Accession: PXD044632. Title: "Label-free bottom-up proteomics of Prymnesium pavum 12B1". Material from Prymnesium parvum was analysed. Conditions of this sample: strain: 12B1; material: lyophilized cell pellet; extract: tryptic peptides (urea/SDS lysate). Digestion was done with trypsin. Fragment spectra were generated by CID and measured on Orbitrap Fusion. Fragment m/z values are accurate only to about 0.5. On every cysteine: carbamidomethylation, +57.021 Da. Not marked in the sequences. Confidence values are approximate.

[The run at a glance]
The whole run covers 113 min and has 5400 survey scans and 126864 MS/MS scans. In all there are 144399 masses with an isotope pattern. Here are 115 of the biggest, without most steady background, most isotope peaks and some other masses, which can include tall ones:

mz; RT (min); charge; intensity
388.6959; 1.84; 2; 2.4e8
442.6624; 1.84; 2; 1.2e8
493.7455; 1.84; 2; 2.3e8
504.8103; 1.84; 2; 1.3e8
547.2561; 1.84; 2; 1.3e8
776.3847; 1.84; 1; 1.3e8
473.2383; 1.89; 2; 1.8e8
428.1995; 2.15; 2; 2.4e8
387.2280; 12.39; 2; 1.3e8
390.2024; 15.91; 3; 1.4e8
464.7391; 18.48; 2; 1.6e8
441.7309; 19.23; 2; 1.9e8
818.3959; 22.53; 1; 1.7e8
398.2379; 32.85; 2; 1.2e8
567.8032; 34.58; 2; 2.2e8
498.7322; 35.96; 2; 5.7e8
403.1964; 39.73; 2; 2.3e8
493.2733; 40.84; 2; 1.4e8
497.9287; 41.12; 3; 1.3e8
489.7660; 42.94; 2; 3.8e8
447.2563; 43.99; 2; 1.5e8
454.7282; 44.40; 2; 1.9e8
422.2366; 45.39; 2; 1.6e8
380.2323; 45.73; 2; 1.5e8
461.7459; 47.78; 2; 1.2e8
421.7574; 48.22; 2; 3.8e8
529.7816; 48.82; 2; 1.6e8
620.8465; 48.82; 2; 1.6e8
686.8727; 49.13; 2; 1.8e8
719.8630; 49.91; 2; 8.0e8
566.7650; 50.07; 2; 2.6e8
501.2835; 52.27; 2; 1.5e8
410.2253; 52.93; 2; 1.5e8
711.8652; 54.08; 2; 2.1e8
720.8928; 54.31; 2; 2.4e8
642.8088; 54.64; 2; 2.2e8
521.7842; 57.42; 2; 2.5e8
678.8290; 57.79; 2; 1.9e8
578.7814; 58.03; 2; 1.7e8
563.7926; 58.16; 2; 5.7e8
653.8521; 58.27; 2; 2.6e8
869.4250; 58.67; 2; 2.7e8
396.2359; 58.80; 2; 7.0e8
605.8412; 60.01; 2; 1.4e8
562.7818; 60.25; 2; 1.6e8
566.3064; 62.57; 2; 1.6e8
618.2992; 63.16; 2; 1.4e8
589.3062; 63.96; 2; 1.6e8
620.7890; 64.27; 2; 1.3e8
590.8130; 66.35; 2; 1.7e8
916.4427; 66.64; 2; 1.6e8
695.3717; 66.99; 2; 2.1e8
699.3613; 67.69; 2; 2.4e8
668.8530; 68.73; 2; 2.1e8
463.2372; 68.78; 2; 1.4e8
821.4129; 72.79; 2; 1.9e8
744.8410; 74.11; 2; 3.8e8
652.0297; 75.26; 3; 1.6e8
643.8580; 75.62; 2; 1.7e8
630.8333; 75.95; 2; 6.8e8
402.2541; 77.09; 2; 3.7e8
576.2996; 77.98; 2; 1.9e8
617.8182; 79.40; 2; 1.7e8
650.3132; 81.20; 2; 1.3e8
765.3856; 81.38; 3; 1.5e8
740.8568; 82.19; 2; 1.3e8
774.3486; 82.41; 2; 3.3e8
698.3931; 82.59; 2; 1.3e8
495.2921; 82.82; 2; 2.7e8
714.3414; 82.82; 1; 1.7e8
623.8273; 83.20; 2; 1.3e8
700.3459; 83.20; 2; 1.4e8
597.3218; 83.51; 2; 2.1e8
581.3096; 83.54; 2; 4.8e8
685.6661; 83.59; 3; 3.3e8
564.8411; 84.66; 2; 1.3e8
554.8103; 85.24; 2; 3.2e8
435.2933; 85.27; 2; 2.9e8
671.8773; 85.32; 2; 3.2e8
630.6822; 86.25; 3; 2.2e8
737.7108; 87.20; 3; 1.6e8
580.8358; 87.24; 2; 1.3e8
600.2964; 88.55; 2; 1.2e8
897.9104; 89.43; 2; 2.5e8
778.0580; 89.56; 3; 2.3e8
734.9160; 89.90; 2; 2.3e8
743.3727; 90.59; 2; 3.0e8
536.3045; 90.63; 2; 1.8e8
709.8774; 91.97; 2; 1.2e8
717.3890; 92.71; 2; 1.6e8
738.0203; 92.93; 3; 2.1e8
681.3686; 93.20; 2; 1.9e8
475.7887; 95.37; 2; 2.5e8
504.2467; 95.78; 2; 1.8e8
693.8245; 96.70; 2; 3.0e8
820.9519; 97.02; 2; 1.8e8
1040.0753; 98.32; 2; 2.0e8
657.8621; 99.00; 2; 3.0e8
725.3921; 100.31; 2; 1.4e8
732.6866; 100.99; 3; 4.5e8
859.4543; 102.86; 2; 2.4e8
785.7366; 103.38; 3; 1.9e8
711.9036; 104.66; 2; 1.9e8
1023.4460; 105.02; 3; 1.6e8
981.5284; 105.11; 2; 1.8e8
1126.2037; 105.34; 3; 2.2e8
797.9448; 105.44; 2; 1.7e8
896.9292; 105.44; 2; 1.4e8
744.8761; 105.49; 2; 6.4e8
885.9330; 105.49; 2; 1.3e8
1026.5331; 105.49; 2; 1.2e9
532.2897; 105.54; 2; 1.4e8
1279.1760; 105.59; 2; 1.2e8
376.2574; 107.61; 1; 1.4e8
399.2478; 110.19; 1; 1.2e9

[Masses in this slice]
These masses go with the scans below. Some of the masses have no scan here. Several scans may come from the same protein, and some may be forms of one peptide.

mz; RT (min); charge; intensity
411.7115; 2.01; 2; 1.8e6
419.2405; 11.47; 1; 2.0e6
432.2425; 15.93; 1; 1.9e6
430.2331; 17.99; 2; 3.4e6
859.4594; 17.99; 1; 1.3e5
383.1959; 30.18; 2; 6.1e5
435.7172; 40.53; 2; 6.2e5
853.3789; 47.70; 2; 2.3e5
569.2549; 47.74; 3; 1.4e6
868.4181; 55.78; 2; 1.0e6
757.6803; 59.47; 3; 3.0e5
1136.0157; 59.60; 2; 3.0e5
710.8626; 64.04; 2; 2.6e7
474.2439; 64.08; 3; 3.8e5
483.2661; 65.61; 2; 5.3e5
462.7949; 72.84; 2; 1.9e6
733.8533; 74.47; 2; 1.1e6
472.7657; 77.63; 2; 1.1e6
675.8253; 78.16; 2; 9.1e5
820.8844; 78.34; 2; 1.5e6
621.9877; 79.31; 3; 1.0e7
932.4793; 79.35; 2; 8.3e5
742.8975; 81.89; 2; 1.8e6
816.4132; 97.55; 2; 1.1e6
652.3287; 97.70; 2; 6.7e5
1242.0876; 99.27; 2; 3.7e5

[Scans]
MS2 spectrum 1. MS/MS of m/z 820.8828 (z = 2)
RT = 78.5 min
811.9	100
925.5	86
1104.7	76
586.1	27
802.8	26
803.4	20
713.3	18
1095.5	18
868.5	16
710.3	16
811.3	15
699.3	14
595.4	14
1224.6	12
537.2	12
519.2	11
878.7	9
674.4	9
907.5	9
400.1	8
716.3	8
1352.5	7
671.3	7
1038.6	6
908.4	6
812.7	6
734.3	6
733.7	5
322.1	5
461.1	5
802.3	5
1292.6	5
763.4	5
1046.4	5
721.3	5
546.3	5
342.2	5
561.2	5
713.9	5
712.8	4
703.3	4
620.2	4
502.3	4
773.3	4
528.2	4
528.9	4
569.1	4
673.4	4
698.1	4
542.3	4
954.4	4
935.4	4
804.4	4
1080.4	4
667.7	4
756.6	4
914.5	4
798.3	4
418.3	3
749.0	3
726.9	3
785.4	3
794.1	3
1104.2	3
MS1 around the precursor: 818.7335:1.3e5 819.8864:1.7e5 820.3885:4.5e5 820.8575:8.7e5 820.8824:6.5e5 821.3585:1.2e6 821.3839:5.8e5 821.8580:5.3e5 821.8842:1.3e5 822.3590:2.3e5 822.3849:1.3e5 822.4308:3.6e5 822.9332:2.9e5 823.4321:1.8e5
Rank 1: GMCSTPEPGYSLTLK (high)
From: Arp2/3 complex 34 kDa subunit (AB1Y20_023017, A0AB34JCU1)
Explained peaks:
- 418.3: b4-H2O
- 519.2: b5-H2O
- 537.2: b5
- 726.9: y13^2+
- 811.9: precursor-H2O^2+
- 878.7: y8
- 1080.4: b10
- 1104.7: y10
- 1292.6: y12

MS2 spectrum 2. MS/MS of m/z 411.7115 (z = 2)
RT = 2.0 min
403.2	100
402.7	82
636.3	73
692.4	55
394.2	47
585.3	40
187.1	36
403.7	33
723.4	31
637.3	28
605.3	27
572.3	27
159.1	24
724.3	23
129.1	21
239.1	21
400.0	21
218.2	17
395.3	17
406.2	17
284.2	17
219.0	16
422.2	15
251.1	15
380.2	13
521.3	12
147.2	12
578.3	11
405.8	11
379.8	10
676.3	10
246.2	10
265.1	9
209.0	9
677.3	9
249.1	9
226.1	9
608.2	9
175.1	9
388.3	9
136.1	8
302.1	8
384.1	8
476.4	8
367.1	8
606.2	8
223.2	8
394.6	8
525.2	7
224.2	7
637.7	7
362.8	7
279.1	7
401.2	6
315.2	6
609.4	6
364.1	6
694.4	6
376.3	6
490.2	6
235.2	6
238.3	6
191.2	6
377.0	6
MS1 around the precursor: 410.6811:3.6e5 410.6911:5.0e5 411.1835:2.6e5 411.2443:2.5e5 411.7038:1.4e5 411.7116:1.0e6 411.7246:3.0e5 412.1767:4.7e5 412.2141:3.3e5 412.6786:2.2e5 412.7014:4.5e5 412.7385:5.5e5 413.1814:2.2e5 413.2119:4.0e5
Rank 1: VSDVSTSK (very high)
From: Translation initiation factor 5A C-terminal domain-containing protein (AB1Y20_016830, A0AB34IC86)
Explained peaks:
- 129.1: y1-H2O
- 147.2: y1
- 159.1: a2
- 187.1: b2
- 284.2: b3-H2O
- 302.1: b3
- 403.2: precursor-H2O^2+
- 422.2: y4
- 521.3: y5
- 636.3: y6
- 637.3: y6 isotope
- 676.3: b7
- 723.4: y7

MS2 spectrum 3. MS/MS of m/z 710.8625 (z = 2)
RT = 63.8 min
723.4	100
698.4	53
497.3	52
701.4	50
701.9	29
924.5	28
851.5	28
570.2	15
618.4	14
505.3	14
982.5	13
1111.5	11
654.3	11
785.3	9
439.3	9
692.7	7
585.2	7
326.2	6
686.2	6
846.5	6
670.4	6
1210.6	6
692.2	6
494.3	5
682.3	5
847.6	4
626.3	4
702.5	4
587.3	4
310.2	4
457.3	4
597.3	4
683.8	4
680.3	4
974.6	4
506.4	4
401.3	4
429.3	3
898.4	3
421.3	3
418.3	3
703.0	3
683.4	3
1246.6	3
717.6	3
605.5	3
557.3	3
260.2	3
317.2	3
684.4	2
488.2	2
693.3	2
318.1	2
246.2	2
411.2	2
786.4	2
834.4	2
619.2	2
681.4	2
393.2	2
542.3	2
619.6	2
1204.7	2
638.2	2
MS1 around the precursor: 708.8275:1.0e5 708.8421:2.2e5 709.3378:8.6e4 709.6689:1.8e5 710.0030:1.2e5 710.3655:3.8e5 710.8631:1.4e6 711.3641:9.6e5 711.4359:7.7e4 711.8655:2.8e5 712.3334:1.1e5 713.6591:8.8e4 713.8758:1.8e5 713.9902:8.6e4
Rank 1: LPVEMQPEPPGAR (very high)
From: Translation initiation factor 5A C-terminal domain-containing protein (AB1Y20_016830, A0AB34IC86)
Explained peaks:
- 246.2: y2
- 310.2: b3
- 421.3: b4-H2O
- 439.3: b4
- 497.3: y5
- 542.3: a5
- 570.2: b5
- 626.3: y6
- 654.3: y12^2+
- 670.4: a6
- 680.3: b6-H2O
- 698.4: b6
- 701.4: precursor-H2O^2+
- 723.4: y7
- 834.4: y8-NH3
- 851.5: y8
- 924.5: b8
- 982.5: y9
- 1111.5: y10
- 1210.6: y11
- 1246.6: b12

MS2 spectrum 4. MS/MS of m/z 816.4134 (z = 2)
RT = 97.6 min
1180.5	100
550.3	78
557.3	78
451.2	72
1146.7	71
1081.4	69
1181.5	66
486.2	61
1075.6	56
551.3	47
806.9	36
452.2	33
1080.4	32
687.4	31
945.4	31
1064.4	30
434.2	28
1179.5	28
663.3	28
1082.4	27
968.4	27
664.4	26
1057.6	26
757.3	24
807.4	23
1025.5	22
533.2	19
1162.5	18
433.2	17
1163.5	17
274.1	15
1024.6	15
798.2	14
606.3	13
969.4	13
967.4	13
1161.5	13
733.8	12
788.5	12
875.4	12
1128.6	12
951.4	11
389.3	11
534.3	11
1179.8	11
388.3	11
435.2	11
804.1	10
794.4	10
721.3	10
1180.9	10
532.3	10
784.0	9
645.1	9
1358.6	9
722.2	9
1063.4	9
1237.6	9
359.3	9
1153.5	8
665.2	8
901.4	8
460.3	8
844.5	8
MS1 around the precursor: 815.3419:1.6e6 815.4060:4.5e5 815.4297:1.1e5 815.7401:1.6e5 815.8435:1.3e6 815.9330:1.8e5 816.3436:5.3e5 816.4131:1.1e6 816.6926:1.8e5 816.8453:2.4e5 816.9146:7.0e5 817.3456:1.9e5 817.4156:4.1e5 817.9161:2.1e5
Rank 1: LQQFGLTSSIAPDPSA (high)
From: Adaptor protein ClpS core domain-containing protein (AB1Y20_012421, A0AB34IHT8)
Explained peaks:
- 274.1: y3
- 389.3: y4
- 486.2: y5
- 557.3: y6
- 687.4: b6
- 757.3: y8
- 788.5: b7
- 807.4: precursor-H2O^2+
- 844.5: y9
- 875.4: b8
- 945.4: y10
- 1057.6: b10-H2O
- 1075.6: b10
- 1128.6: b11-H2O
- 1146.7: b11
- 1358.6: b13

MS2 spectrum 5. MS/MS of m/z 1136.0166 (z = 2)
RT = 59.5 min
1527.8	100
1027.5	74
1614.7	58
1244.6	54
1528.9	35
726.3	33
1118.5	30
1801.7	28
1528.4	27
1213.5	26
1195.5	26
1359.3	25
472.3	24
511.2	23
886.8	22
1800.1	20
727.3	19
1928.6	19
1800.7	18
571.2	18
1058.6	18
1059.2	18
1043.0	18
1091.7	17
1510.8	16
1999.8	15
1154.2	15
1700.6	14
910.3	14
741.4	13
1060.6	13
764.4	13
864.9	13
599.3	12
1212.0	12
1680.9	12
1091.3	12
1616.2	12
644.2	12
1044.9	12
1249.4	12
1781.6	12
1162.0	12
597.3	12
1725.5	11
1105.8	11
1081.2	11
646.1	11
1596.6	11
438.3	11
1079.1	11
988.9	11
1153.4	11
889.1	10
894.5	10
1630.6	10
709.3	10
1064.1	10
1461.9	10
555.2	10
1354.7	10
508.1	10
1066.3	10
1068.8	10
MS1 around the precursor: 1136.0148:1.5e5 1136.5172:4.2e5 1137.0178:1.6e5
Rank 1: LGATQGESPADGEASEEAVEAPR (very high)
From: Peroxisomal membrane protein PEX16 (AB1Y20_022122, A0AB34JIL2)
Explained peaks:
- 472.3: y4
- 511.2: b6-NH3
- 571.2: y5
- 726.3: b8-H2O
- 764.4: y15^2+
- 894.5: b10-H2O
- 1027.5: b11
- 1058.6: y10
- 1066.3: b12-H2O
- 1195.5: b13-H2O
- 1213.5: b13
- 1244.6: y12
- 1527.8: y15
- 1614.7: y16
- 1700.6: b18
- 1800.7: y18
- 1928.6: b20 or y19
- 1999.8: b21

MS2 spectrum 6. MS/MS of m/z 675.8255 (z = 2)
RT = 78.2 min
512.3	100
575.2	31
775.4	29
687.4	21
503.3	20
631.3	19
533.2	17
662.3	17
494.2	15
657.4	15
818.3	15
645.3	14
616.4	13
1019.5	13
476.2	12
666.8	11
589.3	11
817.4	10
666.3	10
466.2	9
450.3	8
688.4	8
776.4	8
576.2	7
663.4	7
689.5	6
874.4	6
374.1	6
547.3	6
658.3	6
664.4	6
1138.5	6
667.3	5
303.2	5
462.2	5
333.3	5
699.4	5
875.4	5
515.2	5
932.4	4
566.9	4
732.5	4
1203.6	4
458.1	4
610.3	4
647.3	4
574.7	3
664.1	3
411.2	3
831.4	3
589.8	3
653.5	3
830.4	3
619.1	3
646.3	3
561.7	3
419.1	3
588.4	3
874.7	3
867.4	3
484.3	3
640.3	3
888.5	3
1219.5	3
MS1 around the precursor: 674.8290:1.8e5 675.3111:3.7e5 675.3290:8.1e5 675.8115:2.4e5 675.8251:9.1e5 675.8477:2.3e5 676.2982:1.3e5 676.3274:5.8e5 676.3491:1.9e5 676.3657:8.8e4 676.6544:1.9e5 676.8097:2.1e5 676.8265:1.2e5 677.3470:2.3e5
Rank 1: MSISNMAIEAGAR (very high)
From: 3-isopropylmalate dehydratase (AB1Y20_018241, A0AB34JRF4)
Explained peaks:
- 303.2: y3
- 374.1: y4
- 419.1: b4
- 503.3: y5
- 515.2: b5-H2O
- 533.2: b5
- 566.9: y11^2+
- 610.3: y12^2+
- 616.4: y6
- 647.3: b6-NH3
- 666.8: precursor-H2O^2+
- 687.4: y7
- 688.4: y7 isotope
- 818.3: y8
- 830.4: b8-H2O
- 831.4: b8-NH3
- 932.4: y9
- 1019.5: y10
- 1219.5: y12

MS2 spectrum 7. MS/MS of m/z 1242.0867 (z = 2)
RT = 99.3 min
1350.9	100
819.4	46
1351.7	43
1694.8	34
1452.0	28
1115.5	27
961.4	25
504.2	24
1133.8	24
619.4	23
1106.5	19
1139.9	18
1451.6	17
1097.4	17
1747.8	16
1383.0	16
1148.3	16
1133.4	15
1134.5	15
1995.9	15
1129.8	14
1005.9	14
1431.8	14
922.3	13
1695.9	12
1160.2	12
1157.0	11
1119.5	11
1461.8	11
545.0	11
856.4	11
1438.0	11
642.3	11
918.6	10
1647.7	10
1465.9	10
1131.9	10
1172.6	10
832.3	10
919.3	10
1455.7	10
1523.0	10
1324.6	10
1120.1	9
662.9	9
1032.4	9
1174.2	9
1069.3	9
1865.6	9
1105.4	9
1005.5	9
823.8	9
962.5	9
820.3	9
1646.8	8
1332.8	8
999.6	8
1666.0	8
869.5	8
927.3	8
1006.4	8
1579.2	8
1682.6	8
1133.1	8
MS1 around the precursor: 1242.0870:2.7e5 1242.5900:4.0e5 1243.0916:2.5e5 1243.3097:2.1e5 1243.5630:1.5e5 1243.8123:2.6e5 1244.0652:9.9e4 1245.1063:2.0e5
Rank 1: VSSLTGDEGDATPFTSVTVDEISR (very high)
From: DNA-directed RNA polymerase subunit beta (AB1Y20_023447, A0AB34JGV6)
Explained peaks:
- 504.2: y4
- 619.4: y5
- 642.3: b7-H2O
- 819.4: y7
- 820.3: y7 isotope
- 918.6: y8
- 961.4: b10
- 962.5: b10 isotope
- 1005.5: y9
- 1032.4: b11
- 1105.4: y21^2+ or a12
- 1106.5: y10
- 1115.5: b12-H2O
- 1133.4: b12
- 1332.8: y12-H2O
- 1350.9: y12
- 1351.7: y12 isotope
- 1452.0: y13
- 1523.0: y14
- 1646.8: b17-H2O
- 1694.8: y16
- 1695.9: y16 isotope
- 1747.8: b18-H2O
- 1995.9: y19

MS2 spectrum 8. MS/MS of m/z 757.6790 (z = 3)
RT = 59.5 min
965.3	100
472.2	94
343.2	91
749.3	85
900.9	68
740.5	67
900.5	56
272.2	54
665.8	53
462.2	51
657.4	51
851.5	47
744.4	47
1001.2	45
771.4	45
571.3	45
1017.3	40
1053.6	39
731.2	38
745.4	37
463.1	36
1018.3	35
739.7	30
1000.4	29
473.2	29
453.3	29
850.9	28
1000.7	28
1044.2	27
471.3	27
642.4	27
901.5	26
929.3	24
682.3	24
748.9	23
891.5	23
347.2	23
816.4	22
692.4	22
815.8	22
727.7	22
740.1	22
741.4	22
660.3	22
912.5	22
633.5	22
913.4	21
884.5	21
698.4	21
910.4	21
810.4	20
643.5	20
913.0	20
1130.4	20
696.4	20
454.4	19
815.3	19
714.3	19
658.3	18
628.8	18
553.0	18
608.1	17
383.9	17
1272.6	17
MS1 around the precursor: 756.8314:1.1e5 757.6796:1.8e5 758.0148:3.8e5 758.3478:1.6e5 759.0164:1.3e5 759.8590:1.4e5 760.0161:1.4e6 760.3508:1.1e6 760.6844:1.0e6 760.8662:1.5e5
Rank 1: LGATQGESPADGEASEEAVEAPR (very high)
From: Peroxisomal membrane protein PEX16 (AB1Y20_022122, A0AB34JIL2)
Explained peaks:
- 272.2: y2
- 343.2: y3 or b4
- 453.3: b5-H2O
- 471.3: b5
- 472.2: y4
- 473.2: y4 isotope
- 571.3: y5
- 642.4: y6
- 657.4: b7
- 658.3: b7 isotope
- 744.4: b8
- 771.4: y7
- 815.3: b17^2+
- 850.9: b18^2+
- 884.5: a10
- 891.5: b19-H2O^2+
- 900.5: y8
- 912.5: b10
- 965.3: y19^2+ or b20^2+
- 1000.4: b21^2+

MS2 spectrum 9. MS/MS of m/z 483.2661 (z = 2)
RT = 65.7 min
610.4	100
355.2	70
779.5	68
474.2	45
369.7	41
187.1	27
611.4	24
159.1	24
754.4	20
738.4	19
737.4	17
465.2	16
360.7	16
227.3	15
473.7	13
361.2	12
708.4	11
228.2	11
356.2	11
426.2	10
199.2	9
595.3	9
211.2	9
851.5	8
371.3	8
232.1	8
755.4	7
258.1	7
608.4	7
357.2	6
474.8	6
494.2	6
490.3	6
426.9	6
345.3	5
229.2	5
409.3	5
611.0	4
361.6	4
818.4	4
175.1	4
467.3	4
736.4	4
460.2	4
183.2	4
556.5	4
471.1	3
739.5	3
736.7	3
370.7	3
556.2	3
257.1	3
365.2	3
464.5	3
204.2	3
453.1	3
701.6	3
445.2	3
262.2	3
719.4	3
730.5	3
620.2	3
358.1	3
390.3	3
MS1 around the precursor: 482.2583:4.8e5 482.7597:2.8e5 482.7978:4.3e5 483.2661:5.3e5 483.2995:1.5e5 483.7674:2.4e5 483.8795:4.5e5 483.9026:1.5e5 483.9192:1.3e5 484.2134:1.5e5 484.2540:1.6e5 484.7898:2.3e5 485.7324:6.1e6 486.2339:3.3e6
Rank 1: SVALDYIGK (high)
From: DNA-directed RNA polymerase subunit beta (AB1Y20_023447, A0AB34JGV6)
Explained peaks:
- 159.1: a2
- 187.1: b2
- 204.2: y2
- 258.1: b3
- 371.3: b4
- 390.3: y7^2+
- 474.2: precursor-H2O^2+
- 595.3: y5
- 708.4: y6
- 779.5: y7

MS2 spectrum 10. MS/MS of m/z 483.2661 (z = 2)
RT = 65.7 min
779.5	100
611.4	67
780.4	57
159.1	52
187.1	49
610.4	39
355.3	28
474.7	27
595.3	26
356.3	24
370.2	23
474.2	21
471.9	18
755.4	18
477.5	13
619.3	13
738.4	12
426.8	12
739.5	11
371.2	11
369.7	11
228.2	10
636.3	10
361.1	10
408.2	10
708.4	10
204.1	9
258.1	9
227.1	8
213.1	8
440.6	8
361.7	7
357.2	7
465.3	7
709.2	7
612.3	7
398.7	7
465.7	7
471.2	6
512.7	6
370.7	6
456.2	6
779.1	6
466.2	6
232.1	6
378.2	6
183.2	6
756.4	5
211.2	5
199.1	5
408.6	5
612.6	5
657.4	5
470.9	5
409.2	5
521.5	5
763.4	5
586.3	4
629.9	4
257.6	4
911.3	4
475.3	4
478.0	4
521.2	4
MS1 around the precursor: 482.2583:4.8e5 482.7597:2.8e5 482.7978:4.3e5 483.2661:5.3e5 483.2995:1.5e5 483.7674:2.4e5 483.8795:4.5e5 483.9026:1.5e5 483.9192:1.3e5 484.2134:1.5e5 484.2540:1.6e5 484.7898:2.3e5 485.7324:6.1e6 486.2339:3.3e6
The same precursor as scan 9 and at about the same time. The peaks in common include scan 9's b2, b3, y2, y5, y6 and y7.
Rank 1: SVALDYIGK (high)
From: DNA-directed RNA polymerase subunit beta (AB1Y20_023447, A0AB34JGV6)
Explained peaks:
- 159.1: a2
- 187.1: b2
- 204.1: y2
- 258.1: b3
- 474.2: precursor-H2O^2+
- 595.3: y5
- 708.4: y6
- 779.5: y7
- 780.4: y7 isotope

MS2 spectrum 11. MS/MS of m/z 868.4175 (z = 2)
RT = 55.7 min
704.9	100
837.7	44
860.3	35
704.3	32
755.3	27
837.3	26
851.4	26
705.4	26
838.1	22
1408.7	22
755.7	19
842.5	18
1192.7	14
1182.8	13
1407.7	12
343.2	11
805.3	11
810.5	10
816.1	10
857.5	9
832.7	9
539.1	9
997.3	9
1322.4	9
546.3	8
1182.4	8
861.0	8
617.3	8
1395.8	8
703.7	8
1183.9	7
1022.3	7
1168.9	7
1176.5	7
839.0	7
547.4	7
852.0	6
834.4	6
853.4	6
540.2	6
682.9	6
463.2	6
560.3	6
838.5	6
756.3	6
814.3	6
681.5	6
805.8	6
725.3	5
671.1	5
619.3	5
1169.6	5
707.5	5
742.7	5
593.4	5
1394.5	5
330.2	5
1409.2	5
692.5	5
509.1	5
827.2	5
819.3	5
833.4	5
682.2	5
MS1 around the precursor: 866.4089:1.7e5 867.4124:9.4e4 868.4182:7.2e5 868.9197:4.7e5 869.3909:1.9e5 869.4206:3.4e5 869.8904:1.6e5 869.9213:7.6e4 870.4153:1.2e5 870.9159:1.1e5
Rank 1: not identified

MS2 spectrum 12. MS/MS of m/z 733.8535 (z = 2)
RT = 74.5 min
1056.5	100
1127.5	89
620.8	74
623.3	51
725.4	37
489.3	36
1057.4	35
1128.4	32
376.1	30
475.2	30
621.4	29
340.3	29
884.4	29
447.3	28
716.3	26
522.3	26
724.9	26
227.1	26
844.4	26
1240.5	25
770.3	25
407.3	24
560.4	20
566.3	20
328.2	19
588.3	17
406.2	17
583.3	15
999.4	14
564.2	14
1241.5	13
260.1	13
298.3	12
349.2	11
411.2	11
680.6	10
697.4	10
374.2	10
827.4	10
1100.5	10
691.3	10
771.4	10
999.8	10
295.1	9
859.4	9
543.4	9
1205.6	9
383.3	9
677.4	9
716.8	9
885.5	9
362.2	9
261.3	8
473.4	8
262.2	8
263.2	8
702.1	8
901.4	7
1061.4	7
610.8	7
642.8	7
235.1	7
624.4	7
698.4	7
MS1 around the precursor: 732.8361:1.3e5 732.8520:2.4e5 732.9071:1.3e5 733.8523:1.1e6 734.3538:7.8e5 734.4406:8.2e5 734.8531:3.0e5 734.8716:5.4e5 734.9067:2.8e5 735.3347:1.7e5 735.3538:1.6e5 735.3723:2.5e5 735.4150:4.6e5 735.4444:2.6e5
Rank 1: ILIAGDNFGCGSSR (very high)
From: 3-isopropylmalate dehydratase (AB1Y20_018241, A0AB34JRF4)
Explained peaks:
- 227.1: b2
- 262.2: y2
- 340.3: b3
- 349.2: y3
- 383.3: a4
- 406.2: y4
- 411.2: b4
- 564.2: y11^2+
- 566.3: y5
- 583.3: b6
- 620.8: y12^2+
- 623.3: y6
- 624.4: y6 isotope
- 677.4: y13^2+
- 697.4: b7
- 724.9: precursor-H2O^2+
- 770.3: y7
- 771.4: y7 isotope
- 827.4: b8-NH3
- 844.4: b8
- 884.4: y8
- 885.5: y8 isotope
- 901.4: b9
- 999.4: y9
- 1056.5: y10
- 1057.4: y10 isotope
- 1061.4: b10
- 1100.5: b11-H2O
- 1127.5: y11
- 1128.4: y11 isotope
- 1205.6: b12
- 1240.5: y12
- 1241.5: y12 isotope

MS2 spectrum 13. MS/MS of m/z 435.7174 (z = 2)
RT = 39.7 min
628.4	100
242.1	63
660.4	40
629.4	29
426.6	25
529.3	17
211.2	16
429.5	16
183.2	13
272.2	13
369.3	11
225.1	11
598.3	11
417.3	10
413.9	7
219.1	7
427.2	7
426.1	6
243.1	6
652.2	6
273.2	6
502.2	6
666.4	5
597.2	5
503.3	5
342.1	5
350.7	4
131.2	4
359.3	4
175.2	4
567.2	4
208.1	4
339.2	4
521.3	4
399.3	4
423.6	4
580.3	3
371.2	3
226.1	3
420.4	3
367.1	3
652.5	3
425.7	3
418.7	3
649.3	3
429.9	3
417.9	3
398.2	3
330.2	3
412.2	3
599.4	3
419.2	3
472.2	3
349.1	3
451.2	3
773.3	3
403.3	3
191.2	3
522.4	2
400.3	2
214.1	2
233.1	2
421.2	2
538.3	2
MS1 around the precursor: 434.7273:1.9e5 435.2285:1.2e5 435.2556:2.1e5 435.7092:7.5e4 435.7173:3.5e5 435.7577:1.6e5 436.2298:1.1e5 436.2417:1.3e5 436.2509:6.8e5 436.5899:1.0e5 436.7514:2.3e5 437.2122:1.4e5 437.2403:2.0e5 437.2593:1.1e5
Rank 1: no peptide assigned

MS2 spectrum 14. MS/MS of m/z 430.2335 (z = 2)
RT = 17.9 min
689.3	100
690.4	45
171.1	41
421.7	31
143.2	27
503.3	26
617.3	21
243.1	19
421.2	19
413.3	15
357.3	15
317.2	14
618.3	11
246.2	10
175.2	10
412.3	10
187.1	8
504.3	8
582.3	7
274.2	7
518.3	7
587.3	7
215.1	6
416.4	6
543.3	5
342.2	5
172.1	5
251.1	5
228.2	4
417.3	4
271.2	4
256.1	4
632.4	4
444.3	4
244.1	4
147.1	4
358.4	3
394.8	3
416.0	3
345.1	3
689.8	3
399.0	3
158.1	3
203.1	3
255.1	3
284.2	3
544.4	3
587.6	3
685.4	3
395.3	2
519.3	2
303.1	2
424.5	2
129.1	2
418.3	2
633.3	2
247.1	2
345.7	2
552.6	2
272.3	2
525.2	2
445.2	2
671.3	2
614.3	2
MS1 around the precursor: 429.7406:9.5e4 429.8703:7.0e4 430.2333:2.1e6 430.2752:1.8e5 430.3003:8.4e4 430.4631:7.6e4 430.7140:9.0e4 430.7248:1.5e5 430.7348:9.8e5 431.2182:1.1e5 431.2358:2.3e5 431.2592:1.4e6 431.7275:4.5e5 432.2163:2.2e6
Rank 1: AVGESVAAR (very high)
From: Arp2/3 complex 34 kDa subunit (AB1Y20_023017, A0AB34JCU1)
Explained peaks:
- 143.2: a2
- 158.1: y1-NH3
- 171.1: b2
- 175.2: y1
- 246.2: y2
- 317.2: y3
- 357.3: b4
- 358.4: b4 isotope
- 421.2: precursor-H2O^2+
- 444.3: b5
- 503.3: y5
- 504.3: y5 isotope
- 543.3: b6
- 632.4: y6
- 633.3: y6 isotope
- 671.3: y7-H2O
- 685.4: b8
- 689.3: y7

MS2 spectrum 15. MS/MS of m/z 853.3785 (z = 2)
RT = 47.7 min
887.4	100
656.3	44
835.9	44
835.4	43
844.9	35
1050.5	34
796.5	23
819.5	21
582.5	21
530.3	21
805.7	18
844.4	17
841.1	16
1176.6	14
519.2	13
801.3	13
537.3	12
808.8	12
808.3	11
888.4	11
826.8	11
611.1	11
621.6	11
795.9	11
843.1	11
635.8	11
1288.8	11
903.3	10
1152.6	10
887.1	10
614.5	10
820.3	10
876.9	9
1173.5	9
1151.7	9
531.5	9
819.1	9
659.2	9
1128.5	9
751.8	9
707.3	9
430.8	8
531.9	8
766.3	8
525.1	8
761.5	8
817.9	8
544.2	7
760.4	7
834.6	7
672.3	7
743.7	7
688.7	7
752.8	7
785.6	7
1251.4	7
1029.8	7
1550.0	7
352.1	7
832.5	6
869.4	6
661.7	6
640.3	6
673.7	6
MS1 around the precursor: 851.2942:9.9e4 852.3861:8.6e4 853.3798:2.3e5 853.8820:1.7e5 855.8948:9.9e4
Rank 1: DAGSSHTYPMEGGQIR (very high)
From: Translation initiation factor 5A C-terminal domain-containing protein (AB1Y20_016830, A0AB34IC86)
Explained peaks:
- 530.3: y5
- 531.5: y5 isotope
- 537.3: b6-H2O
- 656.3: b7
- 760.4: y14^2+
- 795.9: y15^2+
- 801.3: b8-H2O
- 844.4: precursor-H2O^2+
- 869.4: y8-H2O
- 887.4: y8
- 888.4: y8 isotope
- 1050.5: y9
- 1176.6: b11

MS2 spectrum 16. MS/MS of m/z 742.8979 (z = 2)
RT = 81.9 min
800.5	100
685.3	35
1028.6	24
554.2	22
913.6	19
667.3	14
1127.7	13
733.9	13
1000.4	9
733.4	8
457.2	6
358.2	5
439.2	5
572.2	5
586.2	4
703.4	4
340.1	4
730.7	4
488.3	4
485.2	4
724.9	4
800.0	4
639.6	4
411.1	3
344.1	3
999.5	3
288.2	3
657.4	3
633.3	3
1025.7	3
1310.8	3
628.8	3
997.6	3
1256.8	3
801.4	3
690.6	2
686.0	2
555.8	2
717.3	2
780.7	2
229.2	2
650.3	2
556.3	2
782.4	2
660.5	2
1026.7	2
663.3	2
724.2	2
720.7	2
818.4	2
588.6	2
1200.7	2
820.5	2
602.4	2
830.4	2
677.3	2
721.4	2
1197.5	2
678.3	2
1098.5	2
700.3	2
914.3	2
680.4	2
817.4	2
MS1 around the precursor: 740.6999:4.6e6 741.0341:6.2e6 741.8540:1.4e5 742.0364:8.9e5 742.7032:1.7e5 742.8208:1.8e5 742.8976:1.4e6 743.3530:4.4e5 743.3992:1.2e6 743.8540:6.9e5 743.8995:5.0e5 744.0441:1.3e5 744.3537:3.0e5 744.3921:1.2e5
Rank 1: EVEVDLPSQTVIR (very high)
From: 3-isopropylmalate dehydratase (AB1Y20_018241, A0AB34JRF4)
Explained peaks:
- 229.2: b2
- 288.2: y2
- 340.1: b3-H2O
- 358.2: b3
- 439.2: b4-H2O
- 488.3: y4
- 554.2: b5-H2O
- 572.2: b5
- 628.8: y11^2+
- 657.4: a6
- 667.3: b6-H2O
- 685.3: b6
- 703.4: y6
- 733.9: precursor-H2O^2+
- 800.5: y7
- 801.4: y7 isotope
- 913.6: y8
- 997.6: b9
- 1028.6: y9
- 1127.7: y10
- 1256.8: y11
- 1310.8: b12

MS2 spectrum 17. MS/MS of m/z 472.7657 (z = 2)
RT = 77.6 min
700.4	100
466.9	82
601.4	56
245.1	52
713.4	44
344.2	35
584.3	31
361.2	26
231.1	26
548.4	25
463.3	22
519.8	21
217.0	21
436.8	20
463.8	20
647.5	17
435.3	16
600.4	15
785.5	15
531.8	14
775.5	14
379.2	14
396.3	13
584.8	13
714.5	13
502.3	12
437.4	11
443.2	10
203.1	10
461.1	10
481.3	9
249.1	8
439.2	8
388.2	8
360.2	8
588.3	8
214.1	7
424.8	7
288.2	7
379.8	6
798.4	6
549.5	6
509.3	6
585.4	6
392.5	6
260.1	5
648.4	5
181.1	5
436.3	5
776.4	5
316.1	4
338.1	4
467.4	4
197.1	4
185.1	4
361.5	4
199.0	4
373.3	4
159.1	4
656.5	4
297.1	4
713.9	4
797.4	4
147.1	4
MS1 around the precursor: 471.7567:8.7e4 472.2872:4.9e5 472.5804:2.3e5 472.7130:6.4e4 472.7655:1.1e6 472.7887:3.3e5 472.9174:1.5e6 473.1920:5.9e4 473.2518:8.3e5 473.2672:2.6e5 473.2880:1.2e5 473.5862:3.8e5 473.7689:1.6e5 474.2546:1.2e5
Rank 1: DEVVELLK (very high)
From: 3-isopropylmalate dehydratase (AB1Y20_018241, A0AB34JRF4)
Explained peaks:
- 147.1: y1
- 217.0: a2
- 245.1: b2
- 260.1: y2
- 316.1: a3
- 344.2: b3
- 373.3: y3
- 443.2: b4
- 463.8: precursor-H2O^2+
- 502.3: y4
- 601.4: y5
- 700.4: y6
- 798.4: b7

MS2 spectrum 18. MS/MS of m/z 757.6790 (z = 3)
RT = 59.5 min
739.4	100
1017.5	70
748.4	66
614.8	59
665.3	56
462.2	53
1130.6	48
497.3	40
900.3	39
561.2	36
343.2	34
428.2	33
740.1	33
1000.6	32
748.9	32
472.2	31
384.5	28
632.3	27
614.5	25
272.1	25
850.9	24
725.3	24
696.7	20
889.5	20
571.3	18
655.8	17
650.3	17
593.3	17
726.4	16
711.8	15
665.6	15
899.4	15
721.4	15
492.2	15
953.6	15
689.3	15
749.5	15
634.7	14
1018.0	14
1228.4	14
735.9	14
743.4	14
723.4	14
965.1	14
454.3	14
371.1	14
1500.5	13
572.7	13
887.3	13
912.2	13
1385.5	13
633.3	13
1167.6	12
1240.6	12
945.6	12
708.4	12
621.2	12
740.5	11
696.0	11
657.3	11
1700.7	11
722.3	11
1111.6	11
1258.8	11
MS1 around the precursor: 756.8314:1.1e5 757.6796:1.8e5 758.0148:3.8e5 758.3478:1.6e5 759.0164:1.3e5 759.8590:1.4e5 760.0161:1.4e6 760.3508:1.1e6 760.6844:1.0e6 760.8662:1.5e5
Same precursor as scan 8 and at about the same time. Shared peaks include scan 8's b7, b10, b18^2+, b21^2+, y2, y4 and y5.
Rank 1: LGATQGESPADGEASEEAVEAPR (high)
From: Peroxisomal membrane protein PEX16 (AB1Y20_022122, A0AB34JIL2)
Explained peaks:
- 272.1: y2
- 343.2: y3
- 454.3: b5-NH3 or y4-H2O
- 472.2: y4
- 571.3: y5
- 657.3: b7
- 850.9: b18^2+
- 900.3: y8 or b19^2+
- 912.2: b10
- 965.1: y19^2+ or b20^2+
- 1000.6: b21^2+
- 1500.5: b16
- 1700.7: b18

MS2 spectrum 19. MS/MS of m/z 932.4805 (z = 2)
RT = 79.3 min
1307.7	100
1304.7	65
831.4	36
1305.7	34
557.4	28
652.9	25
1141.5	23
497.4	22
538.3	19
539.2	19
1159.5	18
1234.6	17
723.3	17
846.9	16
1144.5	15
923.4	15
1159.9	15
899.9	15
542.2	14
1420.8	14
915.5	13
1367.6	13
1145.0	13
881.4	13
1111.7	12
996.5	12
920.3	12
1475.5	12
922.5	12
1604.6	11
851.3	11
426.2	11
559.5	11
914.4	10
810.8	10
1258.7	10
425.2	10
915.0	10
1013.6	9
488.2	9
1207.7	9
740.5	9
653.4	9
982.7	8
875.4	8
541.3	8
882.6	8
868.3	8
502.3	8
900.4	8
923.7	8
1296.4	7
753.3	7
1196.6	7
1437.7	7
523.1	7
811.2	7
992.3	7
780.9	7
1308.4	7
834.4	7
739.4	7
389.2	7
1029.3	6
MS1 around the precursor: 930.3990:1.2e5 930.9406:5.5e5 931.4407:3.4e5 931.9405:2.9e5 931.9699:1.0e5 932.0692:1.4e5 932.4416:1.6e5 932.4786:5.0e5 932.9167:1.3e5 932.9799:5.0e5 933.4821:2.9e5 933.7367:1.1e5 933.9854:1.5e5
Against scan 3, the neutral mass is about 443.24 Da heavier. The peaks in common include scan 3's y5, y7, y8, y9 and y10. Moved by the same mass: that scan's b3 to 753.3 (b7 here), b5 to 1013.6 (b9 here), b6 to 1141.5 (b10 here), b8 to 1367.6 (b12 here).
Rank 1: SDLKLPVEMQPEPPGAR (very high)
From: Translation initiation factor 5A C-terminal domain-containing protein (AB1Y20_016830, A0AB34IC86)
Explained peaks:
- 426.2: b4-H2O or y8^2+
- 497.4: y5
- 557.4: b5
- 723.3: y7
- 753.3: b7
- 831.4: y15^2+
- 834.4: y8-NH3
- 851.3: y8
- 923.4: precursor-H2O^2+
- 982.7: y9
- 996.5: b9-NH3
- 1013.6: b9
- 1111.7: y10
- 1141.5: b10
- 1307.7: y12
- 1367.6: b12
- 1420.8: y13

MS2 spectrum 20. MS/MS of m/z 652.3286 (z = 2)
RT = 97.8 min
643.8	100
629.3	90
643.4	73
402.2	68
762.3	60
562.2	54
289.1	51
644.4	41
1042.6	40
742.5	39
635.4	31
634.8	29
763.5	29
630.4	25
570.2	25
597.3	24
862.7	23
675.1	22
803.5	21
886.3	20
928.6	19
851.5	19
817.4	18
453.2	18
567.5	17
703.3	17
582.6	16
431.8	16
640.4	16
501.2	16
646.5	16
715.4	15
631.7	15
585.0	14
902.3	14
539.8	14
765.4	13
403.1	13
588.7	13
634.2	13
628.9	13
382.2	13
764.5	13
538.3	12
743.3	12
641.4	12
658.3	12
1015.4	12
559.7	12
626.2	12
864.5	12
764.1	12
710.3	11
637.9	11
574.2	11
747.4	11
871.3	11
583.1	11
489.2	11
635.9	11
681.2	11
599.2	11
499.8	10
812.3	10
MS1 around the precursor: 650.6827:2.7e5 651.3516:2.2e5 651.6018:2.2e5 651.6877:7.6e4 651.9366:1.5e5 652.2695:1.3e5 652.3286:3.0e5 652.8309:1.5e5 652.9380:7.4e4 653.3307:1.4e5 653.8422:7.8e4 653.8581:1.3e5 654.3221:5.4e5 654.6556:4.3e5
Rank 1: CTNWLQVLNR (very high)
From: Arp2/3 complex 34 kDa subunit (AB1Y20_023017, A0AB34JCU1)
Explained peaks:
- 289.1: y2
- 402.2: y3
- 403.1: y3 isotope
- 501.2: y4
- 562.2: b4
- 629.3: y5
- 630.4: y5 isotope
- 643.4: precursor-H2O^2+
- 658.3: b5-NH3
- 742.5: y6
- 743.3: y6 isotope
- 803.5: b6
- 902.3: b7
- 928.6: y7
- 1042.6: y8

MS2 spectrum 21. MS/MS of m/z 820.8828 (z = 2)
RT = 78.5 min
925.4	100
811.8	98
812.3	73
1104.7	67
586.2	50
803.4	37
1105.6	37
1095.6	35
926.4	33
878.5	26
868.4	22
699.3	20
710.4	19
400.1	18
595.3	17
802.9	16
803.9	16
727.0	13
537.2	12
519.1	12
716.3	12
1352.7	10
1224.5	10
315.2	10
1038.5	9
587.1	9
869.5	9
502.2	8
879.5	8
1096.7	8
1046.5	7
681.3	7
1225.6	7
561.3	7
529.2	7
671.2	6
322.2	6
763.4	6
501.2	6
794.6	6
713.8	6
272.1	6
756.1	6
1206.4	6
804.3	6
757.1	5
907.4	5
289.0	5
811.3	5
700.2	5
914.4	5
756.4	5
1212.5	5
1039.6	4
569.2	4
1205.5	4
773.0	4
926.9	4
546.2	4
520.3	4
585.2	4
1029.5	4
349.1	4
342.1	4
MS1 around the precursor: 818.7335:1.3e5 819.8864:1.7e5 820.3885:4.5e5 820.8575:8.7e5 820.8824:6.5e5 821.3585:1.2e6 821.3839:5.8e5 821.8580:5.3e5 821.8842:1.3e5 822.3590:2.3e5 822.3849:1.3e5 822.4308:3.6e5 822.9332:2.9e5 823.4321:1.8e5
Same precursor as scan 1 and at about the same time. The peaks in common include scan 1's b5, y8, y10 and y13^2+.
Rank 1: GMCSTPEPGYSLTLK (high)
From: Arp2/3 complex 34 kDa subunit (AB1Y20_023017, A0AB34JCU1)
Explained peaks:
- 349.1: b3
- 519.1: b5-H2O
- 520.3: b5-H2O isotope
- 537.2: b5
- 561.3: y5
- 727.0: y13^2+
- 811.8: precursor-H2O^2+
- 878.5: y8
- 879.5: y8 isotope
- 1104.7: y10
- 1105.6: y10 isotope

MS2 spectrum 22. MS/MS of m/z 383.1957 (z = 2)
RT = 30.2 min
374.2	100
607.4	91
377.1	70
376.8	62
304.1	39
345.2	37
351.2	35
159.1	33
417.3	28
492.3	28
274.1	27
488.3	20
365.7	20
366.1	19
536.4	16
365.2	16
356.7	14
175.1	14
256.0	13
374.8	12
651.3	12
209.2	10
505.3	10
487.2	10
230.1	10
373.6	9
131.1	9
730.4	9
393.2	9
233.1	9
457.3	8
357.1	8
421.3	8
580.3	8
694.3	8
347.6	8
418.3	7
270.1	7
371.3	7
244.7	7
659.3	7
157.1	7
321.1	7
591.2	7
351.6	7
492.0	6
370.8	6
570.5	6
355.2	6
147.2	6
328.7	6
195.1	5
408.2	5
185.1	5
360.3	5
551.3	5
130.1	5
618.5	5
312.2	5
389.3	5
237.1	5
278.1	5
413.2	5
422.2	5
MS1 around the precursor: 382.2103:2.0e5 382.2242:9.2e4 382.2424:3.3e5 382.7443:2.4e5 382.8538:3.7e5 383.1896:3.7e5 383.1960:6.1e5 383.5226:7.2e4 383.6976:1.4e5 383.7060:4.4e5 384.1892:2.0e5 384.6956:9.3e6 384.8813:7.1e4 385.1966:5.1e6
Rank 1: ASDFAVR (very high)
From: D-xylose 1-dehydrogenase (NADP(+), D-xylono-1,5-lactone-forming) (AB1Y20_009577, A0AB34K4M6)
Explained peaks:
- 131.1: a2
- 157.1: y1-H2O
- 159.1: b2
- 175.1: y1
- 256.0: b3-H2O
- 274.1: b3 or y2
- 304.1: y5^2+
- 345.2: y3
- 374.2: precursor-H2O^2+
- 393.2: a4
- 421.3: b4
- 492.3: y4
- 591.2: b6
- 607.4: y5
- 694.3: y6

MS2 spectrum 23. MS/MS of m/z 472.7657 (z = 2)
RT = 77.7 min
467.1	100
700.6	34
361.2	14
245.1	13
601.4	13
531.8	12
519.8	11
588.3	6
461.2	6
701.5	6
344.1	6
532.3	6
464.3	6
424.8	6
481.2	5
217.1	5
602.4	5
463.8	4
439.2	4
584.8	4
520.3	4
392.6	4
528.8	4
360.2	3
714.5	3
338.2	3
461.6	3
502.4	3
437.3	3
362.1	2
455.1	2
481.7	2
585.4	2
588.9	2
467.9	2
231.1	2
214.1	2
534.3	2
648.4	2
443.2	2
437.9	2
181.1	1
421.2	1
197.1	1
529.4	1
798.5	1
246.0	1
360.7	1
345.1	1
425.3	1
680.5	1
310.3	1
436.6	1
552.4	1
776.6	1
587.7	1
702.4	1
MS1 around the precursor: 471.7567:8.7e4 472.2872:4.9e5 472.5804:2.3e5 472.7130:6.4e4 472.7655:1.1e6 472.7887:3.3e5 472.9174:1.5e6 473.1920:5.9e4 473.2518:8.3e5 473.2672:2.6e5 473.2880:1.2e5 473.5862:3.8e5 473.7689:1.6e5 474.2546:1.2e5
Same precursor as scan 17 and at about the same time. Recurring here: that scan's b2, b3, y4, y5 and y6.
Rank 1: DEVVELLK (high)
From: 3-isopropylmalate dehydratase (AB1Y20_018241, A0AB34JRF4)
Explained peaks:
- 217.1: a2
- 245.1: b2
- 344.1: b3
- 463.8: precursor-H2O^2+
- 502.4: y4
- 601.4: y5
- 602.4: y5 isotope
- 700.6: y6
- 701.5: y6 isotope

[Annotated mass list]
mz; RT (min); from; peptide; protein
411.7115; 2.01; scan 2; VSDVSTSK; Translation initiation factor 5A C-terminal domain-containing protein (A0AB34IC86)
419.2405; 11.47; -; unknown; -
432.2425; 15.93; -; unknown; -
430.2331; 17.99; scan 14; AVGESVAAR; Arp2/3 complex 34 kDa subunit (A0AB34JCU1)
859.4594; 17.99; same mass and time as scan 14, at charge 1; AVGESVAAR; Arp2/3 complex 34 kDa subunit (A0AB34JCU1)
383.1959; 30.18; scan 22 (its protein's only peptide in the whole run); ASDFAVR; D-xylose 1-dehydrogenase (NADP(+), D-xylono-1,5-lactone-forming) (A0AB34K4M6) (rests on one peptide)
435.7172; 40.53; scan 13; unknown; -
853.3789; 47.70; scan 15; DAGSSHTYPMEGGQIR; Translation initiation factor 5A C-terminal domain-containing protein (A0AB34IC86)
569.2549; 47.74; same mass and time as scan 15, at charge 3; DAGSSHTYPMEGGQIR; Translation initiation factor 5A C-terminal domain-containing protein (A0AB34IC86)
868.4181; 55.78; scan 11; unknown; -
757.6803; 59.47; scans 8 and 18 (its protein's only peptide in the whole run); LGATQGESPADGEASEEAVEAPR; Peroxisomal membrane protein PEX16 (A0AB34JIL2) (rests on one peptide)
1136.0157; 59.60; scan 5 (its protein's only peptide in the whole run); LGATQGESPADGEASEEAVEAPR; Peroxisomal membrane protein PEX16 (A0AB34JIL2) (rests on one peptide)
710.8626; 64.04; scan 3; LPVEMQPEPPGAR; Translation initiation factor 5A C-terminal domain-containing protein (A0AB34IC86)
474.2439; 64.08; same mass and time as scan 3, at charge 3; LPVEMQPEPPGAR; Translation initiation factor 5A C-terminal domain-containing protein (A0AB34IC86)
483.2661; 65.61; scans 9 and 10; SVALDYIGK; DNA-directed RNA polymerase subunit beta (A0AB34JGV6)
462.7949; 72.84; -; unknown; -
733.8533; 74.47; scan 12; ILIAGDNFGCGSSR; 3-isopropylmalate dehydratase (A0AB34JRF4)
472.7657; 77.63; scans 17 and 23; DEVVELLK; 3-isopropylmalate dehydratase (A0AB34JRF4)
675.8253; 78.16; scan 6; MSISNMAIEAGAR; 3-isopropylmalate dehydratase (A0AB34JRF4)
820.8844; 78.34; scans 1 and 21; GMCSTPEPGYSLTLK; Arp2/3 complex 34 kDa subunit (A0AB34JCU1)
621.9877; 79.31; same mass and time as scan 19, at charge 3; SDLKLPVEMQPEPPGAR; Translation initiation factor 5A C-terminal domain-containing protein (A0AB34IC86)
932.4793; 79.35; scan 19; SDLKLPVEMQPEPPGAR; Translation initiation factor 5A C-terminal domain-containing protein (A0AB34IC86)
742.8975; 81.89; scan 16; EVEVDLPSQTVIR; 3-isopropylmalate dehydratase (A0AB34JRF4)
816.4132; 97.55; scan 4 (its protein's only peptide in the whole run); LQQFGLTSSIAPDPSA; Adaptor protein ClpS core domain-containing protein (A0AB34IHT8) (rests on one peptide)
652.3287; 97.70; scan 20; CTNWLQVLNR; Arp2/3 complex 34 kDa subunit (A0AB34JCU1)
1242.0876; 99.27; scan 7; VSSLTGDEGDATPFTSVTVDEISR; DNA-directed RNA polymerase subunit beta (A0AB34JGV6)

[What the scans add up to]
- Scans 1, 14, 20 and 21: 3 peptides of Arp2/3 complex 34 kDa subunit (AB1Y20_023017, A0AB34JCU1). These scans cover residues 17-25, 85-99 and 282-291 of its 313 residues.
- Scans 2, 3, 15 and 19: 4 peptides of Translation initiation factor 5A C-terminal domain-containing protein (AB1Y20_016830, A0AB34IC86). These scans cover residues 55-70, 84-91 and 155-171 of its 210 residues.
- Scans 6, 12, 16, 17 and 23: 4 peptides of 3-isopropylmalate dehydratase (AB1Y20_018241, A0AB34JRF4). These scans cover residues 449-461, 833-846, 887-894 and 901-913 of its 1013 residues.
- Scans 7, 9 and 10: 2 peptides of DNA-directed RNA polymerase subunit beta (AB1Y20_023447, A0AB34JGV6). These scans cover residues 307-315 and 983-1006 of its 1166 residues.